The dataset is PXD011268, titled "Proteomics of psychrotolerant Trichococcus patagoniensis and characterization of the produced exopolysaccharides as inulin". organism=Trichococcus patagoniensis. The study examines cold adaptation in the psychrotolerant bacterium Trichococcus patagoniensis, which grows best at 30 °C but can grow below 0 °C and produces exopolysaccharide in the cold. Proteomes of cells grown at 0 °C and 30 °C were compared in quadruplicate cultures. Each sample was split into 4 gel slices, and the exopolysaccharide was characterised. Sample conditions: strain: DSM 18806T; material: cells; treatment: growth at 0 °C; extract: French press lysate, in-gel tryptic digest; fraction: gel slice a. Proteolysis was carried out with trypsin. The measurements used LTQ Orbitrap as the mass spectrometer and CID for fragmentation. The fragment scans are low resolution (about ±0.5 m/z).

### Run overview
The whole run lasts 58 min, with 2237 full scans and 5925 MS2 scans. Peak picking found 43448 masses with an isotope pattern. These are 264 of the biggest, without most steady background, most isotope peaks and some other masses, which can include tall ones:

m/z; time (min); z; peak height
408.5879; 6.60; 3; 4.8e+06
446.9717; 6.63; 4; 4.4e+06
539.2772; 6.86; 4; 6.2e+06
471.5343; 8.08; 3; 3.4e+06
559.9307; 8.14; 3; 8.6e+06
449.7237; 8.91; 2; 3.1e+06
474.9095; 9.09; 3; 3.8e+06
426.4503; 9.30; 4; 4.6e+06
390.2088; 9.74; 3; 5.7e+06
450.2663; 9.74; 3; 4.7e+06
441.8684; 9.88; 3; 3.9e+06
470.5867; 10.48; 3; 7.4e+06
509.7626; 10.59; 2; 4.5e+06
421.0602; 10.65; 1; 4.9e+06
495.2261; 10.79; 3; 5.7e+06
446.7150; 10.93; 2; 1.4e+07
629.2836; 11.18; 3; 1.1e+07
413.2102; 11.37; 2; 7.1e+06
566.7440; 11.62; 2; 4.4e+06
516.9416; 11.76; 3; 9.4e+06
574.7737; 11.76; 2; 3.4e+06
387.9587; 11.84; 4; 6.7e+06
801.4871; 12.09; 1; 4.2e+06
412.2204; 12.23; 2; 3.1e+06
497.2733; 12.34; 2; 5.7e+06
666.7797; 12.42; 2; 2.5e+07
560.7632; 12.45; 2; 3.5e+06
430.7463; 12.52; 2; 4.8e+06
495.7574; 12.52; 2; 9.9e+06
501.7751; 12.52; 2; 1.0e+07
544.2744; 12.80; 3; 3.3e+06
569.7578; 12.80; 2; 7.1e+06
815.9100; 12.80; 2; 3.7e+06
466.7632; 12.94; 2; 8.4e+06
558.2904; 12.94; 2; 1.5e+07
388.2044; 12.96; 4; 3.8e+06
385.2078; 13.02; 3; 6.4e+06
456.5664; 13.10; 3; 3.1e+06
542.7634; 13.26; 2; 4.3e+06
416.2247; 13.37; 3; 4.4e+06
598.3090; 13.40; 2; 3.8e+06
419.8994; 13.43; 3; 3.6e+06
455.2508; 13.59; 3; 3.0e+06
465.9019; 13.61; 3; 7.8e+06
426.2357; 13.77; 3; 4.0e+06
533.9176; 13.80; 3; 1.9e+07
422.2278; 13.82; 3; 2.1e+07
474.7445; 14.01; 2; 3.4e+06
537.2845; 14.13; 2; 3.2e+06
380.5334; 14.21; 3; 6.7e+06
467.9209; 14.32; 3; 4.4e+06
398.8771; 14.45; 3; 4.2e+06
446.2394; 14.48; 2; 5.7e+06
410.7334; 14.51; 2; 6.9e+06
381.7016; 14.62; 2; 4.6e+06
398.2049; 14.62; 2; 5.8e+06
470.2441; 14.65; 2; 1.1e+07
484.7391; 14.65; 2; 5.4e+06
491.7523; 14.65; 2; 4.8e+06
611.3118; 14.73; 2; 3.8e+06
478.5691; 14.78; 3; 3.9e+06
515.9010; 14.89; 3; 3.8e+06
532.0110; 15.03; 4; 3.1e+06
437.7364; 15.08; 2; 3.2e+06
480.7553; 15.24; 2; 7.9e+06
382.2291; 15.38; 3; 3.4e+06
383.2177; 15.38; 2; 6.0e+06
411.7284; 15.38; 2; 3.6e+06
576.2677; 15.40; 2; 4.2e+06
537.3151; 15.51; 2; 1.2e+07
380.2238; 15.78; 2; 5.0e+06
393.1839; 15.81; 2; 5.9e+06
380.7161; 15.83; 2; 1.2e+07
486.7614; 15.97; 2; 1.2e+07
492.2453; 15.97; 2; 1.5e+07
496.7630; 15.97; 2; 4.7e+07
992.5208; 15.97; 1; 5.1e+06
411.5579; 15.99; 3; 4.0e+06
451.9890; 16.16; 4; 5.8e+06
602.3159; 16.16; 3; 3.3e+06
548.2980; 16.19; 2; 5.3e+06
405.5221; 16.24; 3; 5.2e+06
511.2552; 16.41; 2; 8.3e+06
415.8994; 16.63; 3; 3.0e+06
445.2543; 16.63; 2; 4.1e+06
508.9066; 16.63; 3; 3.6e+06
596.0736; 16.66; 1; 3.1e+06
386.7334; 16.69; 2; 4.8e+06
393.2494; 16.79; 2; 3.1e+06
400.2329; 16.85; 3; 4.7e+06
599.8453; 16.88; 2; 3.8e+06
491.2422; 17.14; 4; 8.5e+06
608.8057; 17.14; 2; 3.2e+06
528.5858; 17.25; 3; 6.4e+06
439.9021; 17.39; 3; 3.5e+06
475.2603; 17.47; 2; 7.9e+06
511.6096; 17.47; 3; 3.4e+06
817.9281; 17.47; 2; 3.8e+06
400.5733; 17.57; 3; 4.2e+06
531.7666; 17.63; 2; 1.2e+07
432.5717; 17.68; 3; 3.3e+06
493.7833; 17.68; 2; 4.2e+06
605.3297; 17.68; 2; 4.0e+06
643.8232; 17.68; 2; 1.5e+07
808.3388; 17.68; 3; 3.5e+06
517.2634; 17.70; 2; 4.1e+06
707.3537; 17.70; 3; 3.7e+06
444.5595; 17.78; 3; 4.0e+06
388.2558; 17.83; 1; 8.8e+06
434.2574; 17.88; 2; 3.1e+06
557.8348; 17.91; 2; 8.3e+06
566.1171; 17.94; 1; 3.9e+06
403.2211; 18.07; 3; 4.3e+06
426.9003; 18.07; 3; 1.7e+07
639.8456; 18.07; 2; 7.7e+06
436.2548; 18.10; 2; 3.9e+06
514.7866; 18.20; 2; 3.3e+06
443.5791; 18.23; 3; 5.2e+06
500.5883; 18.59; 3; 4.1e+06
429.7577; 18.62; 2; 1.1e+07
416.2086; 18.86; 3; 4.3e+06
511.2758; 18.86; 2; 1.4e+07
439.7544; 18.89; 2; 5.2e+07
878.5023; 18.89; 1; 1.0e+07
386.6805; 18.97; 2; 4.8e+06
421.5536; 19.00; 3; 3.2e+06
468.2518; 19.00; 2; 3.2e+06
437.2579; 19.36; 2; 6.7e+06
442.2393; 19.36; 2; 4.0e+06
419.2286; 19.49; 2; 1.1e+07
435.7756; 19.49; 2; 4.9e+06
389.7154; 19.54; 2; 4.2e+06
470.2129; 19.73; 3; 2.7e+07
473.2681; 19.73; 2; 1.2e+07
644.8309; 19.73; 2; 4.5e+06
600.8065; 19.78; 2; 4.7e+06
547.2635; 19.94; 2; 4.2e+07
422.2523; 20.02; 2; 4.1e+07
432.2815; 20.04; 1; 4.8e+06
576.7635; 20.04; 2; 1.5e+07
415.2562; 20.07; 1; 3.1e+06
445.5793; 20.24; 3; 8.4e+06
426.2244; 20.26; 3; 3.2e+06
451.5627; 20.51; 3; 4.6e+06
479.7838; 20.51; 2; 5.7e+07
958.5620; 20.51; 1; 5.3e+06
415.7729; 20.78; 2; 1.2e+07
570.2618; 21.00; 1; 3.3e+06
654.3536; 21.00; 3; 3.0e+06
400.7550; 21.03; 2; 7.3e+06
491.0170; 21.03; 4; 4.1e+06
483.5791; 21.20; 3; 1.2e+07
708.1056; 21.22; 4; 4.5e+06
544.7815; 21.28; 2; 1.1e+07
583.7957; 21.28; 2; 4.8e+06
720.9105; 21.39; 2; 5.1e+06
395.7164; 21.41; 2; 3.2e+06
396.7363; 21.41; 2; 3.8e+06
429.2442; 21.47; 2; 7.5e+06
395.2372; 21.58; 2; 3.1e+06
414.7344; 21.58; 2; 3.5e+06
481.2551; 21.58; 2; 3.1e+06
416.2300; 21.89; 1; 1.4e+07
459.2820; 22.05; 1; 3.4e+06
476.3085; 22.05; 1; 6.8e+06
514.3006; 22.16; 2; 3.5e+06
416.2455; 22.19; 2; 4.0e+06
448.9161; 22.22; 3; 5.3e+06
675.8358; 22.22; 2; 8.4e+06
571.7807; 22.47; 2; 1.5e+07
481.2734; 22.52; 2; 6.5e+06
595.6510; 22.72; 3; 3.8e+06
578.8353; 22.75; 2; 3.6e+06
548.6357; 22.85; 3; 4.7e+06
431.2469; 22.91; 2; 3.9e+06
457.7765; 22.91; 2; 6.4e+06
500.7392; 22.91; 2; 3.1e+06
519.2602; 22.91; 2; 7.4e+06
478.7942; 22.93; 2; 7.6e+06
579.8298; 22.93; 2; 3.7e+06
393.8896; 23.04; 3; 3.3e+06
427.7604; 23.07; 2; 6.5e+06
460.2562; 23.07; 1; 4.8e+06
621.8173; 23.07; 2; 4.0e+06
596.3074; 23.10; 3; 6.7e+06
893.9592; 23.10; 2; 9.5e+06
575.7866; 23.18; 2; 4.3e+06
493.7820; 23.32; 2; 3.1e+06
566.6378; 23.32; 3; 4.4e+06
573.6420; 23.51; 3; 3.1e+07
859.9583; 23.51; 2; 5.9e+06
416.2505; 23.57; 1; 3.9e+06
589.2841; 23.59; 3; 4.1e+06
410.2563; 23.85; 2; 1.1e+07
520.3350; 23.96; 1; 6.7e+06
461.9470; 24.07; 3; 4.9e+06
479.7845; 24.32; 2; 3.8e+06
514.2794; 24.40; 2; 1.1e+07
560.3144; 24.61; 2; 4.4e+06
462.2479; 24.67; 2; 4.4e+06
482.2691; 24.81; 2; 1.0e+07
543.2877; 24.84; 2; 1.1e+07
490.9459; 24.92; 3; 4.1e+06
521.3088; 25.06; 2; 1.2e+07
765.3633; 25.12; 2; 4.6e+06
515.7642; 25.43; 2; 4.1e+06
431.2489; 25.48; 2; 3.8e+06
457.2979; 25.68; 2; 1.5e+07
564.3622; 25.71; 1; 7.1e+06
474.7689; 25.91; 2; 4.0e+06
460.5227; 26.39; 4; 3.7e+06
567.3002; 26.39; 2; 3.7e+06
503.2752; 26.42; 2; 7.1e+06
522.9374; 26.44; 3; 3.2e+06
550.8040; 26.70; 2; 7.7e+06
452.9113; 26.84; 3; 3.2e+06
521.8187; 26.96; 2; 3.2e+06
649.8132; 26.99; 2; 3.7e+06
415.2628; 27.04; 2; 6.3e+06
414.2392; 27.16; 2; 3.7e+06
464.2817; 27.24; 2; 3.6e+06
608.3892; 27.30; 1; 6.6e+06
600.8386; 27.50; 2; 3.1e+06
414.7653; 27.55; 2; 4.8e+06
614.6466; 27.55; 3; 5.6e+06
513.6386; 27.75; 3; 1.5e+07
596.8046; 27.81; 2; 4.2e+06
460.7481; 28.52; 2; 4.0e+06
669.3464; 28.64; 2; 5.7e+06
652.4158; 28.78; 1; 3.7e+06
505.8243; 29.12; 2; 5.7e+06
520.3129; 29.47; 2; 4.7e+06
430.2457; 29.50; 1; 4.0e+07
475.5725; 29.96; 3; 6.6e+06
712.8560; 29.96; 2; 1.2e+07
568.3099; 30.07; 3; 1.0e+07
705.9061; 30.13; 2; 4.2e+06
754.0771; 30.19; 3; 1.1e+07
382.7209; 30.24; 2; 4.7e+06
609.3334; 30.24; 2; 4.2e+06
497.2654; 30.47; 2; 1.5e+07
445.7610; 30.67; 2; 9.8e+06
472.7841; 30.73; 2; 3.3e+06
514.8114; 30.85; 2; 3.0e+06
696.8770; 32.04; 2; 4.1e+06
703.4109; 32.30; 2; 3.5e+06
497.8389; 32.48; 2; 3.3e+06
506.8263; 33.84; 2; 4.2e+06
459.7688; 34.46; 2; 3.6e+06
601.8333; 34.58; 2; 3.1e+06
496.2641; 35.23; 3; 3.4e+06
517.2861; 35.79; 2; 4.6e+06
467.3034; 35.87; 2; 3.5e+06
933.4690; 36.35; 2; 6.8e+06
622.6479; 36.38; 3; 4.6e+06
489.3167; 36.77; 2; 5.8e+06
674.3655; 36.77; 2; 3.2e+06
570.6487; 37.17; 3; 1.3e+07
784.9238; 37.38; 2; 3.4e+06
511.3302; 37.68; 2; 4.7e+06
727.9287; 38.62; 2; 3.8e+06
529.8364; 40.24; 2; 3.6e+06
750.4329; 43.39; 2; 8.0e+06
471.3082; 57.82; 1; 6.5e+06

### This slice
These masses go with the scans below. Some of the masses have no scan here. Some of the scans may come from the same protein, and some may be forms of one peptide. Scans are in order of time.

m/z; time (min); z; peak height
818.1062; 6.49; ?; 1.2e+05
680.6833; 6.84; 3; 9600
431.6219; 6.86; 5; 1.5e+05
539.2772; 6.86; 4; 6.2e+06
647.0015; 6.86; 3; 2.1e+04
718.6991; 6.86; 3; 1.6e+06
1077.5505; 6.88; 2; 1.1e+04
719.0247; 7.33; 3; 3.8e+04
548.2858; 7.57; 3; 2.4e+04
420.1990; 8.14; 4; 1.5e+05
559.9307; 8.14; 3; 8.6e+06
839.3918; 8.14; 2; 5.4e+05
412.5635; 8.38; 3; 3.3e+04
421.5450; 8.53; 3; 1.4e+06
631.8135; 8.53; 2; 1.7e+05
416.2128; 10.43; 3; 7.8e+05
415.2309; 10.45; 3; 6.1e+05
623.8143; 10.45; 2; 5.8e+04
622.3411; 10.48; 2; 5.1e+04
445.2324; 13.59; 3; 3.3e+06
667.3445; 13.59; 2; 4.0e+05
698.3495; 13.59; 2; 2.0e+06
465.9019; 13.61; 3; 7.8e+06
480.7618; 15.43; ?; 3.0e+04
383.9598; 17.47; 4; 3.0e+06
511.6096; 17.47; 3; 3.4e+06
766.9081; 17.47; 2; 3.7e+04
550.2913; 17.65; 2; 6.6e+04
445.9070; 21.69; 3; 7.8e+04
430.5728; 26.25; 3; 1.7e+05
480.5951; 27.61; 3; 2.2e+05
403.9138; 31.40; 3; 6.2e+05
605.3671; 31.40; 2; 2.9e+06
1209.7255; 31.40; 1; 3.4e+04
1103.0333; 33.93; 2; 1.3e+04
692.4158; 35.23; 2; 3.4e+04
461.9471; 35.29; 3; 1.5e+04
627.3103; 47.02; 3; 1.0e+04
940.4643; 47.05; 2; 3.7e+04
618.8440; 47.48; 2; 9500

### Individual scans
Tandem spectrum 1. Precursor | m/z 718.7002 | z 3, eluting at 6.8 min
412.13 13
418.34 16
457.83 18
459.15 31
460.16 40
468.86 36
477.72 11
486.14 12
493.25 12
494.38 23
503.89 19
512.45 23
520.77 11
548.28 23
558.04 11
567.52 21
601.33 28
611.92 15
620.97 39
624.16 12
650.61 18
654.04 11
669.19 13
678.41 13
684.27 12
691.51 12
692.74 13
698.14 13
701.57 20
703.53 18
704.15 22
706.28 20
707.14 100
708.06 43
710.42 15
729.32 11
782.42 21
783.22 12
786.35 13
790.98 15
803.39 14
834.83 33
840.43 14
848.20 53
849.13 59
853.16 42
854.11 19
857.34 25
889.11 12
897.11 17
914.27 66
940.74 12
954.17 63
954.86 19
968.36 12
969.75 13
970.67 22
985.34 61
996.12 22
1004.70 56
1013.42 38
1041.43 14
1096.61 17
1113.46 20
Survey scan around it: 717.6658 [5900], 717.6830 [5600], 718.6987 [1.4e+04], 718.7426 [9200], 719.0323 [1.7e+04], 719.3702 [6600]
Peak annotations: 459.15 y4+; 729.32 y6+ +NR; 857.34 y7+ +Q; 914.27 y8+ +G; 985.34 y9+ +A; 1113.46 y10+ +Q; 786.35 y15++; 834.83 y16++ +P; 969.75 y18++ +NR; 486.14 b4+; 654.04 b6+ +PA; 782.42 b7+ +Q; 853.16 b8+ +A; 477.72 b9++ +T; 1041.43 b10+ +S; 620.97 b12++ +QA; 848.20 b16++; 1004.70 b19++ +PNT; 968.36 y9-NH3+; 954.17 b18++ or b9+; 854.11 b8+ 13C
Best match: NTNRPAQATSQAGQNRPNTK
Match confidence: firm, 99%
Not ruled out: -
From: Translation initiation factor IF-2 (infB, A0A2T5IKA0)

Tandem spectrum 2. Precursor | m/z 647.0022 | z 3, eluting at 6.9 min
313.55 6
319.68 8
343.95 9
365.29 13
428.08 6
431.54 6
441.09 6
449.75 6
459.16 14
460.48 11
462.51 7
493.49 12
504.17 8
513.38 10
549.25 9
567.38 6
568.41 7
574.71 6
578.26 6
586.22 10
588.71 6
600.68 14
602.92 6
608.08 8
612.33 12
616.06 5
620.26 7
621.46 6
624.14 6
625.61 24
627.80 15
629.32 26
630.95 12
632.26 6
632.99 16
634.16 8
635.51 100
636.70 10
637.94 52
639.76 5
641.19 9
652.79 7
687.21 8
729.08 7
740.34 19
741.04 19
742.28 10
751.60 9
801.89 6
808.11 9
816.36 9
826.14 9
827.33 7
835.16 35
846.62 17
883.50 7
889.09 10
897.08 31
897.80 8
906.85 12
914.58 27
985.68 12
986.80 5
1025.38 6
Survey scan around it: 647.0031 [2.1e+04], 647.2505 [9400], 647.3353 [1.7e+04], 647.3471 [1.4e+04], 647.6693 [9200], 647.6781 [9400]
Relative to scan 1, the neutral mass is about 215.09 Da lighter. The two peak together, so the shorter may have broken off the longer in the ion source. Shared peaks include scan 1's y4+, y8+, y9+ and y16++. Moved by the same mass, divided by the ion's charge: scan 1's b7+ to 567.38 (b5+ here), b12++ to 513.38 (b10++ here), b16++ to 741.04 (b14++ here), b19++ to 897.08 (b17++ here).
Peak annotations: 459.16 y4+; 365.29 y6++ +NR; 914.58 y8+ +GQ; 985.68 y9+ +A; 493.49 y9++; 600.68 y11++ +SQ; 835.16 y16++; 567.38 b5+; 319.68 b6++ +A; 1025.38 b10+; 513.38 b10++; 741.04 b14++; 846.62 b16++ +PN; 897.08 b17++ +T; 549.25 b5-H2O+; 620.26 b6-H2O+; 641.19 precursor-H2O+++; 986.80 y9+ 13C
Best match: NRPAQATSQAGQNRPNTK
Match confidence: firm, 99%
Not ruled out: -
From: Translation initiation factor IF-2 (infB, A0A2T5IKA0)

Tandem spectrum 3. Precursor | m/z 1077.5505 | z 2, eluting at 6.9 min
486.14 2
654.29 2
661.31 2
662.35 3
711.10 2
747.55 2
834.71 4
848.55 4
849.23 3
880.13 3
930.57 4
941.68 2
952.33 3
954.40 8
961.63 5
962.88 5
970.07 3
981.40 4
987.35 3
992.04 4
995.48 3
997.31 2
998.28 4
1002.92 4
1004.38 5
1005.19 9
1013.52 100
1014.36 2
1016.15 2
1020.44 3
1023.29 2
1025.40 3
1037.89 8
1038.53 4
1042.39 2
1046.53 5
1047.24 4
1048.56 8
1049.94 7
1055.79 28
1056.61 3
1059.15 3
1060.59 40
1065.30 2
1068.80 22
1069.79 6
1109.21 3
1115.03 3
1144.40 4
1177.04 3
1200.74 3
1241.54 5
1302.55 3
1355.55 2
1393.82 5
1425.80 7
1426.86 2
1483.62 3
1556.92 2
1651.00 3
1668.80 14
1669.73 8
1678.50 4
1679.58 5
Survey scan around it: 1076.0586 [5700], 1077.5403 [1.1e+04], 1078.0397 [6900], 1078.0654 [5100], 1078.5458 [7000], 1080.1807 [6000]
The same neutral mass as scan 1, at another charge and at about the same time. Shared peaks include scan 1's b4+, b6+ and y18++.
Peak annotations: 1200.74 y11+; 1668.80 y16+; 970.07 y18++ +NR; 1020.44 y19++ +T; 486.14 b4+; 654.29 b6+ +PA; 954.40 b9+ +QAT; 1425.80 b14+; 1355.55 y13-NH3+; 1483.62 y14-NH3+; 1013.52 a10+; 1068.80 precursor-H2O++; 1426.86 b14+ 13C; 1669.73 y16+ 13C
Best match: NTNRPAQATSQAGQNRPNTK
Match confidence: good, 90%
Not ruled out: -
From: Translation initiation factor IF-2 (infB, A0A2T5IKA0)

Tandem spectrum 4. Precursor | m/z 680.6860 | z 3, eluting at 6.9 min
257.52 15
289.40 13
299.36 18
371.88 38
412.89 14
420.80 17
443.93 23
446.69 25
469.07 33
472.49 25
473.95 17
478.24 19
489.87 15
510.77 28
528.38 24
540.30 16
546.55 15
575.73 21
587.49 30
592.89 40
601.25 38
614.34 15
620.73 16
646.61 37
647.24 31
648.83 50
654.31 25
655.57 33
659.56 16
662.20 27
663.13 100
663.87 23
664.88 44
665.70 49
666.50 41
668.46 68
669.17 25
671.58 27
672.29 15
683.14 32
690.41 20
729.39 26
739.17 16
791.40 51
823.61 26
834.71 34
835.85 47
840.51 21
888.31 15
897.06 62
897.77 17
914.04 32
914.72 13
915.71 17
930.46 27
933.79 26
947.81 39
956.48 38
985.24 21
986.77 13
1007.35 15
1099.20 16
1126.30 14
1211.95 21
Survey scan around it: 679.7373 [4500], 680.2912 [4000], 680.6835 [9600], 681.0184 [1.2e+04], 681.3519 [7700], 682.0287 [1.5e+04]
Compared with scan 2, this peptide measures about 101.05 Da heavier. The two peak together, so the shorter may have broken off the longer in the ion source. The peaks in common include that scan's y9+ and y16++. Moved by the same mass, divided by the ion's charge: that scan's b10+ to 1126.30 (b11+ here), b14++ to 791.40 (b15++ here), b16++ to 897.06 (b17++ here), b17++ to 947.81 (b18++ here).
Peak annotations: 729.39 y6+; 914.04 y8+ +GQ; 985.24 y9+ +A; 601.25 y11++ +SQ; 834.71 y16++; 469.07 b4+; 739.17 b7+ +AQA; 420.80 b8++ +T; 528.38 b10++ +SQ; 1126.30 b11+ +A; 791.40 b15++; 897.06 b17++ +PN; 947.81 b18++ +T; 371.88 b3+ or y10+++; 647.24 b13-H2O++ or y18+++
Best match: TNRPAQATSQAGQNRPNTK
Match confidence: firm, 99%
Not ruled out: -
From: Translation initiation factor IF-2 (infB, A0A2T5IKA0)

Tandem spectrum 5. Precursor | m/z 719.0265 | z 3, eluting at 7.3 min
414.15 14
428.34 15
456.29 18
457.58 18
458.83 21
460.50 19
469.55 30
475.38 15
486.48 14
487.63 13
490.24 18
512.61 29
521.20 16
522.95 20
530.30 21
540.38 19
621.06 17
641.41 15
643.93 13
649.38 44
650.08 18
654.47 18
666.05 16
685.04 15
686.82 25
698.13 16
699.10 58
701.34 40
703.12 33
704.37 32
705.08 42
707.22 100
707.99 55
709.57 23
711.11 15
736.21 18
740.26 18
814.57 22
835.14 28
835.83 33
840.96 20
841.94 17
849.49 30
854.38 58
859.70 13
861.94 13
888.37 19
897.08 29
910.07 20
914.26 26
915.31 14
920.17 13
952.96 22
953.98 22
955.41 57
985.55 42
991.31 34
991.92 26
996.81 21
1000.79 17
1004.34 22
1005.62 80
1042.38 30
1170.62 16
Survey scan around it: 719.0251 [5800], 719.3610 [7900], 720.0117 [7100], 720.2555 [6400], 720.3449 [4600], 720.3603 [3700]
Peak annotations: 914.26 y8+; 985.55 y9+ +A; 686.82 y13++; 835.14 y16++ +PAQ; 854.38 b8+; 955.41 b9+ +T; 1042.38 b10+ +S; 1170.62 b11+ +Q; 650.08 b13++ +AG; 915.31 y8+ 13C
Best match: N(deam)TNRPAQATSQAGQNRPNTK
Match confidence: speculative, 35%
Not ruled out: NTNRPAQ(deam)ATSQAGQNRPNTK (speculative, 35%); NTNRPAQATSQAGQNRPNTK selected as M+1 (speculative, 15%); NTN(deam)RPAQATSQAGQNRPNTK (speculative, 10%)
From: Translation initiation factor IF-2 (infB, A0A2T5IKA0)

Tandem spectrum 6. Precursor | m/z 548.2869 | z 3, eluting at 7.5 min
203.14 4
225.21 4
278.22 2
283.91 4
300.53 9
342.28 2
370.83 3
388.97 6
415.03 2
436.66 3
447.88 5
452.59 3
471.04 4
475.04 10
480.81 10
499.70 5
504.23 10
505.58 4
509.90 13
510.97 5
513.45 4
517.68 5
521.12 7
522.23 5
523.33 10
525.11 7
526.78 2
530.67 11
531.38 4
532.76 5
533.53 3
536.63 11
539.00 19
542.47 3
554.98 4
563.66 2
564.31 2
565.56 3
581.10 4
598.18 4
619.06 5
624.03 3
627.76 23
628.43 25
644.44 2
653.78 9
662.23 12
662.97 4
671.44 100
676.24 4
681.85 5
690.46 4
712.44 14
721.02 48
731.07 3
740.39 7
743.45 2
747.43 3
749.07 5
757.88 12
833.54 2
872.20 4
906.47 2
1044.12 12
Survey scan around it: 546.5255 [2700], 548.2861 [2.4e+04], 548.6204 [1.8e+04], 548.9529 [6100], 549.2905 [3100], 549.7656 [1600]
Peak annotations: 627.76 y11++; 671.44 y12++ +S; 721.02 y13++ +V; 509.90 y14+++ +S; 203.14 b2+ +DS; 749.07 b14++
Best match: DSVSPNKSNDKPVQK
Match confidence: firm, 99%
Not ruled out: -
From: Translation initiation factor IF-2 (infB, A0A2T5IKA0)

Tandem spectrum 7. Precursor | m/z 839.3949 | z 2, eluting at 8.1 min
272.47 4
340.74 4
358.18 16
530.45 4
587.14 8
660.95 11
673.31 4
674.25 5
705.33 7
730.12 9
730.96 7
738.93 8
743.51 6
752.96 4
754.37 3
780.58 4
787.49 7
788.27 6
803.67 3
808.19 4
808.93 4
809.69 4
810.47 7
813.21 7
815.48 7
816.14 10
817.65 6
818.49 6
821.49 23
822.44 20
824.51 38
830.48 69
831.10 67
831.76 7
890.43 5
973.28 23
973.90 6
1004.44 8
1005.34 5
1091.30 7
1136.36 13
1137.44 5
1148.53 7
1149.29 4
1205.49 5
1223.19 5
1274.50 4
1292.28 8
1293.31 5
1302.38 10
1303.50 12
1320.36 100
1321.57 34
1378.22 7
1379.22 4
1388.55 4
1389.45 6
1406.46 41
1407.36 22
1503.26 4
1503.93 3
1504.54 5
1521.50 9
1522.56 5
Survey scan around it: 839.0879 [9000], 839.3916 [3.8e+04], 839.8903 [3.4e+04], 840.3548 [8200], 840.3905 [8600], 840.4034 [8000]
Peak annotations: 587.14 y6+; 674.25 y7+ +S; 973.28 y10+ +GQN; 1136.36 y11+ +Y; 1320.36 y13+ +PS; 660.95 y13++; 738.93 y14++ +R; 358.18 b3+ +SNR; 705.33 b6+ +PSY; 890.43 b8+ +GQ; 1004.44 b9+ +N; 1091.30 b10+ +S; 1148.53 b11+ +G; 1292.28 b13+ +GS; 1406.46 b14+ +N; 1302.38 y13-H2O+; 1303.50 y13-NH3+; 1274.50 b13-H2O+; 1388.55 b14-H2O+; 1389.45 b14-NH3+; 730.12 y14-H2O++ or y14-NH3++; 830.48 precursor-H2O++; 831.10 precursor-NH3++; 1005.34 b9+ 13C; 1137.44 y11+ 13C; 1293.31 b13+ 13C; 1407.36 b14+ 13C
Best match: SNRPSYGQNSGGSNPR
Match confidence: firm, 99%
Not ruled out: -
From: Translation initiation factor IF-2 (infB, A0A2T5IKA0)

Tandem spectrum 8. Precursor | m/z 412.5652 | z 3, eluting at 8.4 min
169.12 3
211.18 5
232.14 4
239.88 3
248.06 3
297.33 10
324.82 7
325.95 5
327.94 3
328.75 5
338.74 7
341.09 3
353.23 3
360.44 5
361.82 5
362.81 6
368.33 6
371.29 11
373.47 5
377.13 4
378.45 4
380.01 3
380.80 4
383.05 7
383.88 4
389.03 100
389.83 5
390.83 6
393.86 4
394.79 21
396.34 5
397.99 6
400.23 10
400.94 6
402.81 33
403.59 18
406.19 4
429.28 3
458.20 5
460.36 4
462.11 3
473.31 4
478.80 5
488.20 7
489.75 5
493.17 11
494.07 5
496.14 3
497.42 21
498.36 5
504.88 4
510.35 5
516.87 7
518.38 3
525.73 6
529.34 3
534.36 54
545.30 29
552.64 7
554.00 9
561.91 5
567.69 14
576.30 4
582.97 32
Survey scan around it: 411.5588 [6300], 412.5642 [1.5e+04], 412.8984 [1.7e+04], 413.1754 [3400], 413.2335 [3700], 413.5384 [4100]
Peak annotations: 534.36 y10++; 582.97 y11++ +P; 169.12 b2+ +AP; 341.09 b4+ +AT; 545.30 b11++; 389.03 b8++ or y11+++
Best match: APATGIHKPTDK
Match confidence: firm, 99%
Not ruled out: -
From: Translation initiation factor IF-2 (infB, A0A2T5IKA0)

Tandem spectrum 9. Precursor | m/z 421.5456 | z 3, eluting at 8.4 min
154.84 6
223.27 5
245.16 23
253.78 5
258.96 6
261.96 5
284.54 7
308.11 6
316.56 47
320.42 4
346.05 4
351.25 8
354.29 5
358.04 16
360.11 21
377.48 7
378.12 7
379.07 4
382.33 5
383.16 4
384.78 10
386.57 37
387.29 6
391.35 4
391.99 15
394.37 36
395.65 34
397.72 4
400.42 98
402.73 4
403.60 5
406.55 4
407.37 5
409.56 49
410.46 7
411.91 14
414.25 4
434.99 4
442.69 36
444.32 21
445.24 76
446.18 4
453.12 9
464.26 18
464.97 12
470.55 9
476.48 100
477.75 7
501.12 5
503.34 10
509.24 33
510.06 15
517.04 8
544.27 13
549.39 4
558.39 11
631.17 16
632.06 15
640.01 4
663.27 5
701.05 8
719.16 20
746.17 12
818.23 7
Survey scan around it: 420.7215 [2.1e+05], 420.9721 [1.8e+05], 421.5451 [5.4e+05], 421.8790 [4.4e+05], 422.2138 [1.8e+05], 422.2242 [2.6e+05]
Peak annotations: 358.04 y3+ +PNK; 445.24 y4+ +S; 544.27 y5+ +V; 631.17 y6+ +S; 746.17 y7+ +D; 501.12 y9++ +RV; 558.39 y10++ +N; 261.96 b2+ +M(ox)N; 517.04 b4+ +RV; 258.96 b4++; 719.16 b6+ +DS; 360.11 b6++; 818.23 b7+ +V; 409.56 b7++; 453.12 b8++ +S; 351.25 b6-H2O++; 316.56 b5++ or y6++; 446.18 y4+ 13C
Best match: M(ox)NRVDSVSPNK
Match confidence: firm, 99%
Not ruled out: -
From: Translation initiation factor IF-2 (infB, A0A2T5IKA0)

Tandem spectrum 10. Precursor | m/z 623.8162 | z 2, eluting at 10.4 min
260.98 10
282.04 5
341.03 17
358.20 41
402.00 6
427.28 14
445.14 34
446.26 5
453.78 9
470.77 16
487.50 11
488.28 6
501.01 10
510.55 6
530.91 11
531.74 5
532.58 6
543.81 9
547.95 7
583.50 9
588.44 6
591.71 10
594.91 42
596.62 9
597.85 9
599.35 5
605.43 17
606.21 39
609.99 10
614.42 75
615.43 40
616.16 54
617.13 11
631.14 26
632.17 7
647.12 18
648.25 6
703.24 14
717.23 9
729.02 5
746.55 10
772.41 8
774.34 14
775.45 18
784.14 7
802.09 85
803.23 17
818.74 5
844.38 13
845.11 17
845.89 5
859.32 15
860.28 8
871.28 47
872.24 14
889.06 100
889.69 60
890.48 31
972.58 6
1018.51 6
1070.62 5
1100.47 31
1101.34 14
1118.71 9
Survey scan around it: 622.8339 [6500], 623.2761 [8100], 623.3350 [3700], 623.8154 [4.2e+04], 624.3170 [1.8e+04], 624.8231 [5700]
Relative to scan 9, the neutral mass is about 16.00 Da lighter. Recurring here: that scan's y3+, y4+ and y6+. Moved by the same mass: scan 9's b4+ to 501.01, b6+ to 703.24, b7+ to 802.09.
Peak annotations: 260.98 y2+ +NK; 358.20 y3+ +P; 445.14 y4+ +S; 631.14 y6+ +SV; 845.11 y8+ +VD; 402.00 b3+ +MNR; 501.01 b4+ +V; 616.16 b5+ +D; 703.24 b6+ +S; 802.09 b7+ +V; 889.06 b8+ +S; 1100.47 b10+ +PN; 341.03 y3-NH3+; 784.14 b7-H2O+; 871.28 b8-H2O+; 614.42 precursor-H2O++; 446.26 y4+ 13C; 617.13 b5+ 13C; 632.17 y6+ 13C; 803.23 b7+ 13C; 1101.34 b10+ 13C
Best match: MNRVDSVSPNK
Match confidence: firm, 99%
Not ruled out: -
From: Translation initiation factor IF-2 (infB, A0A2T5IKA0)

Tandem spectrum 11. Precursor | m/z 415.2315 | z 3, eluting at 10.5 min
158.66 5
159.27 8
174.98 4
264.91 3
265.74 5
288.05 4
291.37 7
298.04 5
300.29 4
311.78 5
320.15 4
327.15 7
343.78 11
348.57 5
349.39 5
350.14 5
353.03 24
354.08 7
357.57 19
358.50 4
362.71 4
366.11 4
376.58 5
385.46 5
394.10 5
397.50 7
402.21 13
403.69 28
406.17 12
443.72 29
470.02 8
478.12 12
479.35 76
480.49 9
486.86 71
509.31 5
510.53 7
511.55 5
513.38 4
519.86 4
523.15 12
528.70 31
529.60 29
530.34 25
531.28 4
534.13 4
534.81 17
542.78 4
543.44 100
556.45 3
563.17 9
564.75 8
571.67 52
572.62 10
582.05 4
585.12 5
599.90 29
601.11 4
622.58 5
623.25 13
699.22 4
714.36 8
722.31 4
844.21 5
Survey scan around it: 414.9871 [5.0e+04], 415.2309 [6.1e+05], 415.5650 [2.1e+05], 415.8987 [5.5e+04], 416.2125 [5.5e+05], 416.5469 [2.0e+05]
Peak annotations: 174.98 y1+ +R; 402.21 y3+ +NI; 530.34 y4+ +Q; 486.86 y8++; 543.44 y9++ +I; 571.67 y10++ +G; 714.36 b7+; 357.57 b7++; 531.28 y4+ 13C
Best match: TGIKQGEQNIR
Match confidence: firm, 99%
Not ruled out: -
From: Endonuclease MutS2 (mutS2, A0A2T5IKL5)

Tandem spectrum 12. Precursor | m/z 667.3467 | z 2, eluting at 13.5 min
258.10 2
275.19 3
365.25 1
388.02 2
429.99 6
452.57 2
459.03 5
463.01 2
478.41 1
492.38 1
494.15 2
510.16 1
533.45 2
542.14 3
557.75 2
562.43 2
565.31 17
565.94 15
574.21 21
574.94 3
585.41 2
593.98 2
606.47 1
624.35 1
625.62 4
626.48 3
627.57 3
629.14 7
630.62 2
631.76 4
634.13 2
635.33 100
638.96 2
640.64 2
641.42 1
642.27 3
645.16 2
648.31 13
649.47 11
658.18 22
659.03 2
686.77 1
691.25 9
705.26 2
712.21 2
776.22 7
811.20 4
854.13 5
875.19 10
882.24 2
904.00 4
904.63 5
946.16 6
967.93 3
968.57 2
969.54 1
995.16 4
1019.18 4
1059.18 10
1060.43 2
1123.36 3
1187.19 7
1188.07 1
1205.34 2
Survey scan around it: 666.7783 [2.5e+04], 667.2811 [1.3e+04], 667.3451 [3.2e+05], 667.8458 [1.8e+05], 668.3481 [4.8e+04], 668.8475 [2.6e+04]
Peak annotations: 388.02 y3+ +LQK; 459.03 y4+ +A; 629.14 y6+ +GI; 776.22 y7+ +M(ox); 1019.18 y9+ +DK; 574.21 y10++ +Q; 631.76 y11++ +D; 429.99 b4+; 875.19 b8+; 946.16 b9+ +A; 1059.18 b10+ +L; 1187.19 b11+ +Q; 565.31 y10-H2O++; 658.18 precursor-H2O++; 1188.07 b11+ 13C
Best match: ADQDKM(ox)GIALQK
Match confidence: firm, 99%
Not ruled out: -
From: Elongation factor G (fusA, A0A2T5IP98)

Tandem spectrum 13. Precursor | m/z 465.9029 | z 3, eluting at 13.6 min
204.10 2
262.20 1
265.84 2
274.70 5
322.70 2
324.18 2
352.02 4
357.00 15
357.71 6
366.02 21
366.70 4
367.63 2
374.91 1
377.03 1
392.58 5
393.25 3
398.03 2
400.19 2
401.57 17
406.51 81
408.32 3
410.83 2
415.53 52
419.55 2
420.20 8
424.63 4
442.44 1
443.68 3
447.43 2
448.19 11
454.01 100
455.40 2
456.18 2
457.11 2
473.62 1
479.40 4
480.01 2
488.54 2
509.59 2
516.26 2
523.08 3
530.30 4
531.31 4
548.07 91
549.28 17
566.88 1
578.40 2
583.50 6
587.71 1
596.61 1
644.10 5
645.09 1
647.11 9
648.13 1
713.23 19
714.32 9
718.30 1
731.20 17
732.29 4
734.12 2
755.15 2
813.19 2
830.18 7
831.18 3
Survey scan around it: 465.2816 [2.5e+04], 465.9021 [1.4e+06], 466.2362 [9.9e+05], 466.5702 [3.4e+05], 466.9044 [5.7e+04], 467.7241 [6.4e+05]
Peak annotations: 420.20 y4+; 548.07 y5+ +Q; 647.11 y6+ +V; 509.59 y9++ +RQS; 424.63 b7++; 644.10 b5-H2O+; 731.20 b6-H2O+; 366.02 b6-H2O++; 415.53 b7-H2O++; 645.09 b5-H2O+ 13C; 648.13 y6+ 13C; 732.29 b6-H2O+ 13C
Best match: ETFRQSVQSEGK
Match confidence: firm, 99%
Not ruled out: -
From: Elongation factor G (fusA, A0A2T5IP98)

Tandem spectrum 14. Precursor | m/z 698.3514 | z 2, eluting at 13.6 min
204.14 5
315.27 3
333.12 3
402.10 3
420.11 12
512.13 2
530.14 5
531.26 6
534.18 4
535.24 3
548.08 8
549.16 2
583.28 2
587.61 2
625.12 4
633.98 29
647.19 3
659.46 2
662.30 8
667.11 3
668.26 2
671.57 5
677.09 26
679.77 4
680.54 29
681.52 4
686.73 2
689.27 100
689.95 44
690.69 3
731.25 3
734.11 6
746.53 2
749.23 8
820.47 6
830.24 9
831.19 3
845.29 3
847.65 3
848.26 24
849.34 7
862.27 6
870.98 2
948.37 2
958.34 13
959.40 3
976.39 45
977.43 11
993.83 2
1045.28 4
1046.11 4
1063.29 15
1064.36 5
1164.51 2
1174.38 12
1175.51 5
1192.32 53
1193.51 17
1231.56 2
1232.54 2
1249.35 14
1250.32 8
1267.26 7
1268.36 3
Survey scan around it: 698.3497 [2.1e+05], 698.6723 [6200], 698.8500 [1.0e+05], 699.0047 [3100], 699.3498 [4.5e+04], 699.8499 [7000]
Same neutral mass as scan 13, in a different charge state and at about the same time. Shared peaks include that scan's y4+, y5+ and y6+.
Peak annotations: 204.14 y2+ +GK; 333.12 y3+ +E; 420.11 y4+ +S; 548.08 y5+ +Q; 647.19 y6+ +V; 734.11 y7+ +S; 862.27 y8+ +Q; 583.28 y10++ +FR; 534.18 b4+; 662.30 b5+ +Q; 749.23 b6+ +S; 848.26 b7+ +V; 976.39 b8+ +Q; 1063.29 b9+ +S; 1192.32 b10+ +E; 1249.35 b11+ +G; 402.10 y4-H2O+; 530.14 y5-H2O+; 845.29 y8-NH3+; 731.25 b6-H2O+; 830.24 b7-H2O+; 958.34 b8-H2O+; 1045.28 b9-H2O+; 1174.38 b10-H2O+; 948.37 a8+; 633.98 y11++ or a5+; 689.27 precursor-H2O++; 549.16 y5+ 13C; 849.34 b7+ 13C; 977.43 b8+ 13C; 1064.36 b9+ 13C; 1193.51 b10+ 13C; 1250.32 b11+ 13C
Best match: ETFRQSVQSEGK
Match confidence: firm, 99%
Not ruled out: -
From: Elongation factor G (fusA, A0A2T5IP98)

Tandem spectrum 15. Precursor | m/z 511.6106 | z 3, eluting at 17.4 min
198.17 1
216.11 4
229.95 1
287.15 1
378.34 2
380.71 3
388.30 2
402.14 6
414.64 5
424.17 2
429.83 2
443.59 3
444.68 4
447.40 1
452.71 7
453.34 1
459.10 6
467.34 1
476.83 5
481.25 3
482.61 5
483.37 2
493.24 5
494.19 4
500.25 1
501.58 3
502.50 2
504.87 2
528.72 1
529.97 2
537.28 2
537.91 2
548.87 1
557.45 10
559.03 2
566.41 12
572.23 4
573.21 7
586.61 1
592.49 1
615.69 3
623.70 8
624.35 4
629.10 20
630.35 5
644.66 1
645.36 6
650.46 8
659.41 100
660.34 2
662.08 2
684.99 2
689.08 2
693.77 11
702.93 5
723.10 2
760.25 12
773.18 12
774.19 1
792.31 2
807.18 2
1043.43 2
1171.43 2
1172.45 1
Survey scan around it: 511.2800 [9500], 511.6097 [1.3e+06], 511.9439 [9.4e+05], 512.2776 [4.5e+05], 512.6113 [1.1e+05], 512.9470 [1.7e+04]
Against scan 12, this peptide measures about 199.13 Da heavier. Recurring here: scan 12's y3+, y4+ and y6+.
Peak annotations: 388.30 y3+ +LQK; 459.10 y4+ +A; 572.23 y5+ +I; 629.10 y6+ +G; 760.25 y7+ +M; 380.71 y7++; 444.68 y8++ +K; 566.41 y10++ +QD; 623.70 y11++ +D; 659.41 y12++ +A; 482.61 y13+++ +K; 216.11 b2+ +SK; 402.14 b4+ +AD; 529.97 b5+ +Q; 773.18 b7+ +DK; 452.71 b8++ +M; 481.25 b9++ +G; 537.91 b10++ +I; 573.21 b11++ +A; 693.77 b13++ +LQ; 493.24 y9-H2O++; 557.45 y10-H2O++; 443.59 b8-H2O++; 774.19 b7+ 13C
Best match: SKADQDKMGIALQK
Match confidence: firm, 99%
Not ruled out: -
From: Elongation factor G (fusA, A0A2T5IP98)

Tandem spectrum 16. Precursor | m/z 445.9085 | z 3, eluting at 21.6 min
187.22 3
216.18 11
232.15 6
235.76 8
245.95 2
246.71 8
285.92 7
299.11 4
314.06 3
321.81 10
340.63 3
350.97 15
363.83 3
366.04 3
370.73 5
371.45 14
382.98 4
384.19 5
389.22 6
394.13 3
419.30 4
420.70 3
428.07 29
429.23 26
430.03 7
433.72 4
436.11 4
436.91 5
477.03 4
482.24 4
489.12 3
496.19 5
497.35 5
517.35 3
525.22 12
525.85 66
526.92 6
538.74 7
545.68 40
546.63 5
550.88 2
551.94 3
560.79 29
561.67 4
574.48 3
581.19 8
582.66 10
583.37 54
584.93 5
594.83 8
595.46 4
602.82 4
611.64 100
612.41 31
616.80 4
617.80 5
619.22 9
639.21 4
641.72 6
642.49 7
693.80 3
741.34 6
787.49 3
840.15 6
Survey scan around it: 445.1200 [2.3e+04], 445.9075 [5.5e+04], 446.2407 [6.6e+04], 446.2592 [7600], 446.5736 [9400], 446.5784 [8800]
Peak annotations: 232.15 y2+ +GR; 321.81 y6++; 741.34 y7+ +V; 371.45 y7++; 420.70 y8++ +V; 525.85 y10++ +PI; 583.37 y11++ +D; 611.64 y12++ +G; 496.19 b5+; 595.46 b6+ +V; 581.19 b12++; 350.97 y10+++ or y3-H2O+
Best match: IGDPIVVGN(deam)THGR
Match confidence: firm, 98%
Not ruled out: -
From: Translation initiation factor IF-2 (infB, A0A2T5IKA0)

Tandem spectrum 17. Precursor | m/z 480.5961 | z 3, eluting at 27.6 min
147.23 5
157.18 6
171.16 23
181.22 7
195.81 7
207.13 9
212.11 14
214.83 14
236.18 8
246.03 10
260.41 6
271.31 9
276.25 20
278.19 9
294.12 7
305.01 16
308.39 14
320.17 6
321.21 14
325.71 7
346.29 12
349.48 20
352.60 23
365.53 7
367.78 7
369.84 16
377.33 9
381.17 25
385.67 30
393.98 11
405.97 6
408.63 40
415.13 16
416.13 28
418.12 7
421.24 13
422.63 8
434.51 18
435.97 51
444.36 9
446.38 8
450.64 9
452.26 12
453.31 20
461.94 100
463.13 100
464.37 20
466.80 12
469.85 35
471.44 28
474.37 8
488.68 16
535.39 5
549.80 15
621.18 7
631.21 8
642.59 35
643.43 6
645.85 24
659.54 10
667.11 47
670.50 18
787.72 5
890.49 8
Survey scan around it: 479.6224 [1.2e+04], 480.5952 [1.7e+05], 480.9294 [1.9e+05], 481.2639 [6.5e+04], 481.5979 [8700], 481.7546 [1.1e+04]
Peak annotations: no ion series assigned
Best match: unidentified

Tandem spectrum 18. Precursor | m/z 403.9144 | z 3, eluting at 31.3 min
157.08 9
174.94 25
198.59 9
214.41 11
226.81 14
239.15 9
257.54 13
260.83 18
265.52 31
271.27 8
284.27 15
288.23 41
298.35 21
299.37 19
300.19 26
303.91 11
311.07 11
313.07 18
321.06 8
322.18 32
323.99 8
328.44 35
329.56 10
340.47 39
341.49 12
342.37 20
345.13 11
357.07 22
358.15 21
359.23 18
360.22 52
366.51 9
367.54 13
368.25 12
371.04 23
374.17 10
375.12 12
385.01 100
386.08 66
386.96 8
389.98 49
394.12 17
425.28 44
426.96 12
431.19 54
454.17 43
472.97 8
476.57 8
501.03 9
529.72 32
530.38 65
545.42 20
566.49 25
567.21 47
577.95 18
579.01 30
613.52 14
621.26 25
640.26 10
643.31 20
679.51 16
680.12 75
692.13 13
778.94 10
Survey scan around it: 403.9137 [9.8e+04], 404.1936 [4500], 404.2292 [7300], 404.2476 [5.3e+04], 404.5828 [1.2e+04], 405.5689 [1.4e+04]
Peak annotations: 360.22 y3+ +VNK; 431.19 y4+ +A; 530.38 y5+ +V; 643.31 y6+ +I; 322.18 y6++; 357.07 b4+; 454.17 b5+ +P; 567.21 b6+ +I; 284.27 b6++; 340.47 b7++ +I; 389.98 b8++ +V
Best match: AADVPIIVAVNK
Match confidence: firm, 99%
Not ruled out: -
From: Translation initiation factor IF-2 (infB, A0A2T5IKA0)

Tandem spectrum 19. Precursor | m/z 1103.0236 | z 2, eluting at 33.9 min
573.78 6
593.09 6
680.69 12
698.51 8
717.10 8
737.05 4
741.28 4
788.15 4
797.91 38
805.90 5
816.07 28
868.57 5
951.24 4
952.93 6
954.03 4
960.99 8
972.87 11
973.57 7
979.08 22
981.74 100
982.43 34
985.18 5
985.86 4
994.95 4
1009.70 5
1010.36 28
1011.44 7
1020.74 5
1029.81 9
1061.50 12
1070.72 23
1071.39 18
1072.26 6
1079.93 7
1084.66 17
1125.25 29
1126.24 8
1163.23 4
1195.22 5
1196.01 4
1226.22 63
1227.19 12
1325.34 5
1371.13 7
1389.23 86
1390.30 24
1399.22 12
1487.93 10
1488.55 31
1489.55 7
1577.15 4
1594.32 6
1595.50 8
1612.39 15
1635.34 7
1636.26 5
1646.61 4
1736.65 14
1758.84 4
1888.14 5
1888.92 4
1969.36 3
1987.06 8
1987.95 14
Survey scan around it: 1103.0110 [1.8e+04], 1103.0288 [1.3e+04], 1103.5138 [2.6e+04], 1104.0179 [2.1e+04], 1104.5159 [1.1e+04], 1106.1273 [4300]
Peak annotations: 593.09 y5+; 1010.36 y9+; 1125.25 y10+ +D; 1226.22 y11+ +T; 1389.23 y12+ +Y; 1488.55 y13+ +V; 1635.34 y14+ +F; 1736.65 y15+ +T; 868.57 y15++; 981.74 y17++ +PE; 717.10 b6+; 816.07 b7+ +V; 979.08 b8+ +Y; 1195.22 b10+ +TD; 1399.22 b12+ +GM(ox); 1612.39 b14+ +NV; 972.87 y17-H2O++; 797.91 b7-H2O+; 960.99 b8-H2O+; 1594.32 b14-H2O+; 1595.50 b14-NH3+; 951.24 a8+; 1011.44 y9+ 13C; 1126.24 y10+ 13C; 1227.19 y11+ 13C; 1390.30 y12+ 13C; 1489.55 y13+ 13C; 1636.26 y14+ 13C
Best match: ELPETFVYTDGM(ox)NVM(ox)EVAK
Match confidence: good, 90%
Not ruled out: -
From: Translation initiation factor IF-2 (infB, A0A2T5IKA0)

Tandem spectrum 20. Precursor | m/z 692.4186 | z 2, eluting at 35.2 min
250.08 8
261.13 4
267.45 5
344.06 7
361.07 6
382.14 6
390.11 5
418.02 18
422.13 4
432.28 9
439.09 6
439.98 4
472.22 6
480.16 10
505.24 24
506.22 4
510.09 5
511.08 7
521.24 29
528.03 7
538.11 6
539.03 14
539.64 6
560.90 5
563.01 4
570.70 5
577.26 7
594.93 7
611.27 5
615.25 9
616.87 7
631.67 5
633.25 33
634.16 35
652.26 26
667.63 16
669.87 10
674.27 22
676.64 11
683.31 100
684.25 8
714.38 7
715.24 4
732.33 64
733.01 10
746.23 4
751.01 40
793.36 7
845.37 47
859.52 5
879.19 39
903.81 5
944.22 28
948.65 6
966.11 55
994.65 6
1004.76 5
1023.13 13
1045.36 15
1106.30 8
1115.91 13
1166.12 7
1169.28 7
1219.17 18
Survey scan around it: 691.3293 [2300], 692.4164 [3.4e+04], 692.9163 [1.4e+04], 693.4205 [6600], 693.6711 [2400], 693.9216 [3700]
Peak annotations: 361.07 y3+ +TLK; 418.02 y4+ +G; 505.24 y5+ +S; 633.25 y6+ +Q; 732.33 y7+ +V; 845.37 y8+ +L; 944.22 y9+ +V; 1045.36 y10+ +T; 615.25 y12++ +IA; 539.03 b6+; 652.26 b7+ +L; 751.01 b8+ +V; 879.19 b9+ +Q; 966.11 b10+ +S; 1023.13 b11+ +G; 344.06 y3-NH3+; 250.08 b3-H2O+; 422.13 b5-H2O+; 521.24 b6-H2O+; 634.16 b7-H2O+; 1106.30 b12-H2O+; 511.08 a6+; 683.31 precursor-H2O++; 506.22 y5+ 13C
Best match: GPIATVLVQSGTLK
Match confidence: firm, 99%
Not ruled out: -
From: Translation initiation factor IF-2 (infB, A0A2T5IKA0)

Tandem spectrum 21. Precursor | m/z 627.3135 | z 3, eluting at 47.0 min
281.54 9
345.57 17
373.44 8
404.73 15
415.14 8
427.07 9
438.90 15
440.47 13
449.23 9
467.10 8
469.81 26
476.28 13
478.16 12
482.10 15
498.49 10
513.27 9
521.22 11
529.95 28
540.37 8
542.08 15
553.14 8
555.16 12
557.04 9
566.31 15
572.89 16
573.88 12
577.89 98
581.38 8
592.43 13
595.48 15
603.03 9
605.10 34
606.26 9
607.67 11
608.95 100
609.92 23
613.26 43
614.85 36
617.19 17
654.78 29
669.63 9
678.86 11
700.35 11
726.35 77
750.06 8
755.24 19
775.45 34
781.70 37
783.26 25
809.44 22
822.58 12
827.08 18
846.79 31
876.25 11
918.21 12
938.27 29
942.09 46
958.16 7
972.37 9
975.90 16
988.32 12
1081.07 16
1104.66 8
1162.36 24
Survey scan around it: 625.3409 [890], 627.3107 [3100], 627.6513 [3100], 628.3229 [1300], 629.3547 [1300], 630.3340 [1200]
Peak annotations: 605.10 y5+; 775.45 y7+ +GI; 938.27 y8+ +Y; 469.81 y8++; 577.89 y10++ +TD; 613.26 y11++ +A; 669.63 y12++ +L; 542.08 b5+; 942.09 b9+; 553.14 b10++ +Y; 1162.36 b11+ +G; 581.38 b11++; 726.35 y13++ or b7+; 606.26 y5+ 13C
Best match: DALELLATDYGIEAEEK
Match confidence: firm, 99%
Not ruled out: -
From: Translation initiation factor IF-2 (infB, A0A2T5IKA0)

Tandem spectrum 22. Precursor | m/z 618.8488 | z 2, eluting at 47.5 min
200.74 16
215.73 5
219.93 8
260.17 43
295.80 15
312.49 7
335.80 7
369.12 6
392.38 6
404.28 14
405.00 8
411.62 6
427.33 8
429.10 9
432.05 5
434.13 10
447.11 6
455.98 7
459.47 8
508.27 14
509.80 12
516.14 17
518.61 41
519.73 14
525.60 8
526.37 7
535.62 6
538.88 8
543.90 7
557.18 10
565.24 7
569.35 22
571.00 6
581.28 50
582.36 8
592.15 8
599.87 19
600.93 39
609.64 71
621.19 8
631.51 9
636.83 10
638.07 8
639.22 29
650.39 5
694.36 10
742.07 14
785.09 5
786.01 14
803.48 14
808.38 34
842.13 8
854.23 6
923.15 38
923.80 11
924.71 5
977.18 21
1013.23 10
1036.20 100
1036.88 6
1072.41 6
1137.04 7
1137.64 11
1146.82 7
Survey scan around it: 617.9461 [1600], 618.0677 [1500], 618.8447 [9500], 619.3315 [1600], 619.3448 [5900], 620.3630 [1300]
Peak annotations: 260.17 y2+ +LK; 434.13 y4+ +SS; 581.28 y5+ +F; 694.36 y6+ +L; 808.38 y7+ +N; 923.15 y8+ +D; 1036.20 y9+ +L; 518.61 y9++; 1137.64 y10+ +T; 569.35 y10++; 429.10 b4+; 803.48 b7+ +NLF; 639.22 b6-NH3+; 1072.41 b10-H2O+; 609.64 precursor-H2O++; 582.36 y5+ 13C
Best match: VTLDNLFSSLK
Match confidence: firm, 99%
Not ruled out: -
From: Translation initiation factor IF-2 (infB, A0A2T5IKA0)

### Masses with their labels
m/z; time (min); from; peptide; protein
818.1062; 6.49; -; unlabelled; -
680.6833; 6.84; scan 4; TNRPAQATSQAGQNRPNTK; infB
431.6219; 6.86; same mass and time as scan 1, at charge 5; NTNRPAQATSQAGQNRPNTK; infB
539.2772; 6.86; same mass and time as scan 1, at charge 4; NTNRPAQATSQAGQNRPNTK; infB
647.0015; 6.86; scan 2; NRPAQATSQAGQNRPNTK; infB
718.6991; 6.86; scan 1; NTNRPAQATSQAGQNRPNTK; infB
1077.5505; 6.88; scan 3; NTNRPAQATSQAGQNRPNTK; infB
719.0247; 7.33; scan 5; N(deam)TNRPAQATSQAGQNRPNTK (modification uncertain); infB
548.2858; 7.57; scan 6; DSVSPNKSNDKPVQK; infB
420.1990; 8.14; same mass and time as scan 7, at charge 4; SNRPSYGQNSGGSNPR; infB
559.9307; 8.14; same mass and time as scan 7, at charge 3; SNRPSYGQNSGGSNPR; infB
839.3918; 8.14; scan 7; SNRPSYGQNSGGSNPR; infB
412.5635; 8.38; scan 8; APATGIHKPTDK; infB
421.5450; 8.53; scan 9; M(ox)NRVDSVSPNK; infB
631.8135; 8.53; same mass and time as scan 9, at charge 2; M(ox)NRVDSVSPNK; infB
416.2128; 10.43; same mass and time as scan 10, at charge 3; MNRVDSVSPNK; infB
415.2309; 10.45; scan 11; TGIKQGEQNIR; mutS2
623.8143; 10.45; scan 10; MNRVDSVSPNK; infB
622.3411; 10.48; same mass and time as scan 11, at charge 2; TGIKQGEQNIR; mutS2
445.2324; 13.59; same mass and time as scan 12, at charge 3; ADQDKM(ox)GIALQK; fusA
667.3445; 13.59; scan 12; ADQDKM(ox)GIALQK; fusA
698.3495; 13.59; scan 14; ETFRQSVQSEGK; fusA
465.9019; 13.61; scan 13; ETFRQSVQSEGK; fusA
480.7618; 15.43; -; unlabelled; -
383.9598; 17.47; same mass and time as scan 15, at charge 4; SKADQDKMGIALQK; fusA
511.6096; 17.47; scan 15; SKADQDKMGIALQK; fusA
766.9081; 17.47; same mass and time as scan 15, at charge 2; SKADQDKMGIALQK; fusA
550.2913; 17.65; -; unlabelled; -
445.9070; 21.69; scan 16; IGDPIVVGN(deam)THGR; infB
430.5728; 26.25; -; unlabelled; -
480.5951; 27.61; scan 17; unlabelled; -
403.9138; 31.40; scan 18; AADVPIIVAVNK; infB
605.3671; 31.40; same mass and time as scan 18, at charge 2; AADVPIIVAVNK; infB
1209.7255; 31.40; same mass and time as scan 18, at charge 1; AADVPIIVAVNK; infB
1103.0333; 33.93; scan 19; ELPETFVYTDGM(ox)NVM(ox)EVAK; infB
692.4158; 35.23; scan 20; GPIATVLVQSGTLK; infB
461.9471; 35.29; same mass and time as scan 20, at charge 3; GPIATVLVQSGTLK; infB
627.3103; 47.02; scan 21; DALELLATDYGIEAEEK; infB
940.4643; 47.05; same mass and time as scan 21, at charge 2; DALELLATDYGIEAEEK; infB
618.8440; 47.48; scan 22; VTLDNLFSSLK; infB

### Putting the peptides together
- Scans 1, 2, 3, 4, 5, 6, 7, 8, 9, 10, 16, 18, 19, 20, 21 and 22: 13 peptides of Translation initiation factor IF-2 (infB, A0A2T5IKA0). These scans cover residues 80-91, 128-166, 180-195, 233-251, 280-296, 418-429, 509-535 and 602-612 of its 817 residues.
- Scans 12, 13, 14 and 15: 3 peptides of Elongation factor G (fusA, A0A2T5IP98). These scans cover residues 416-429 and 484-495 of its 696 residues.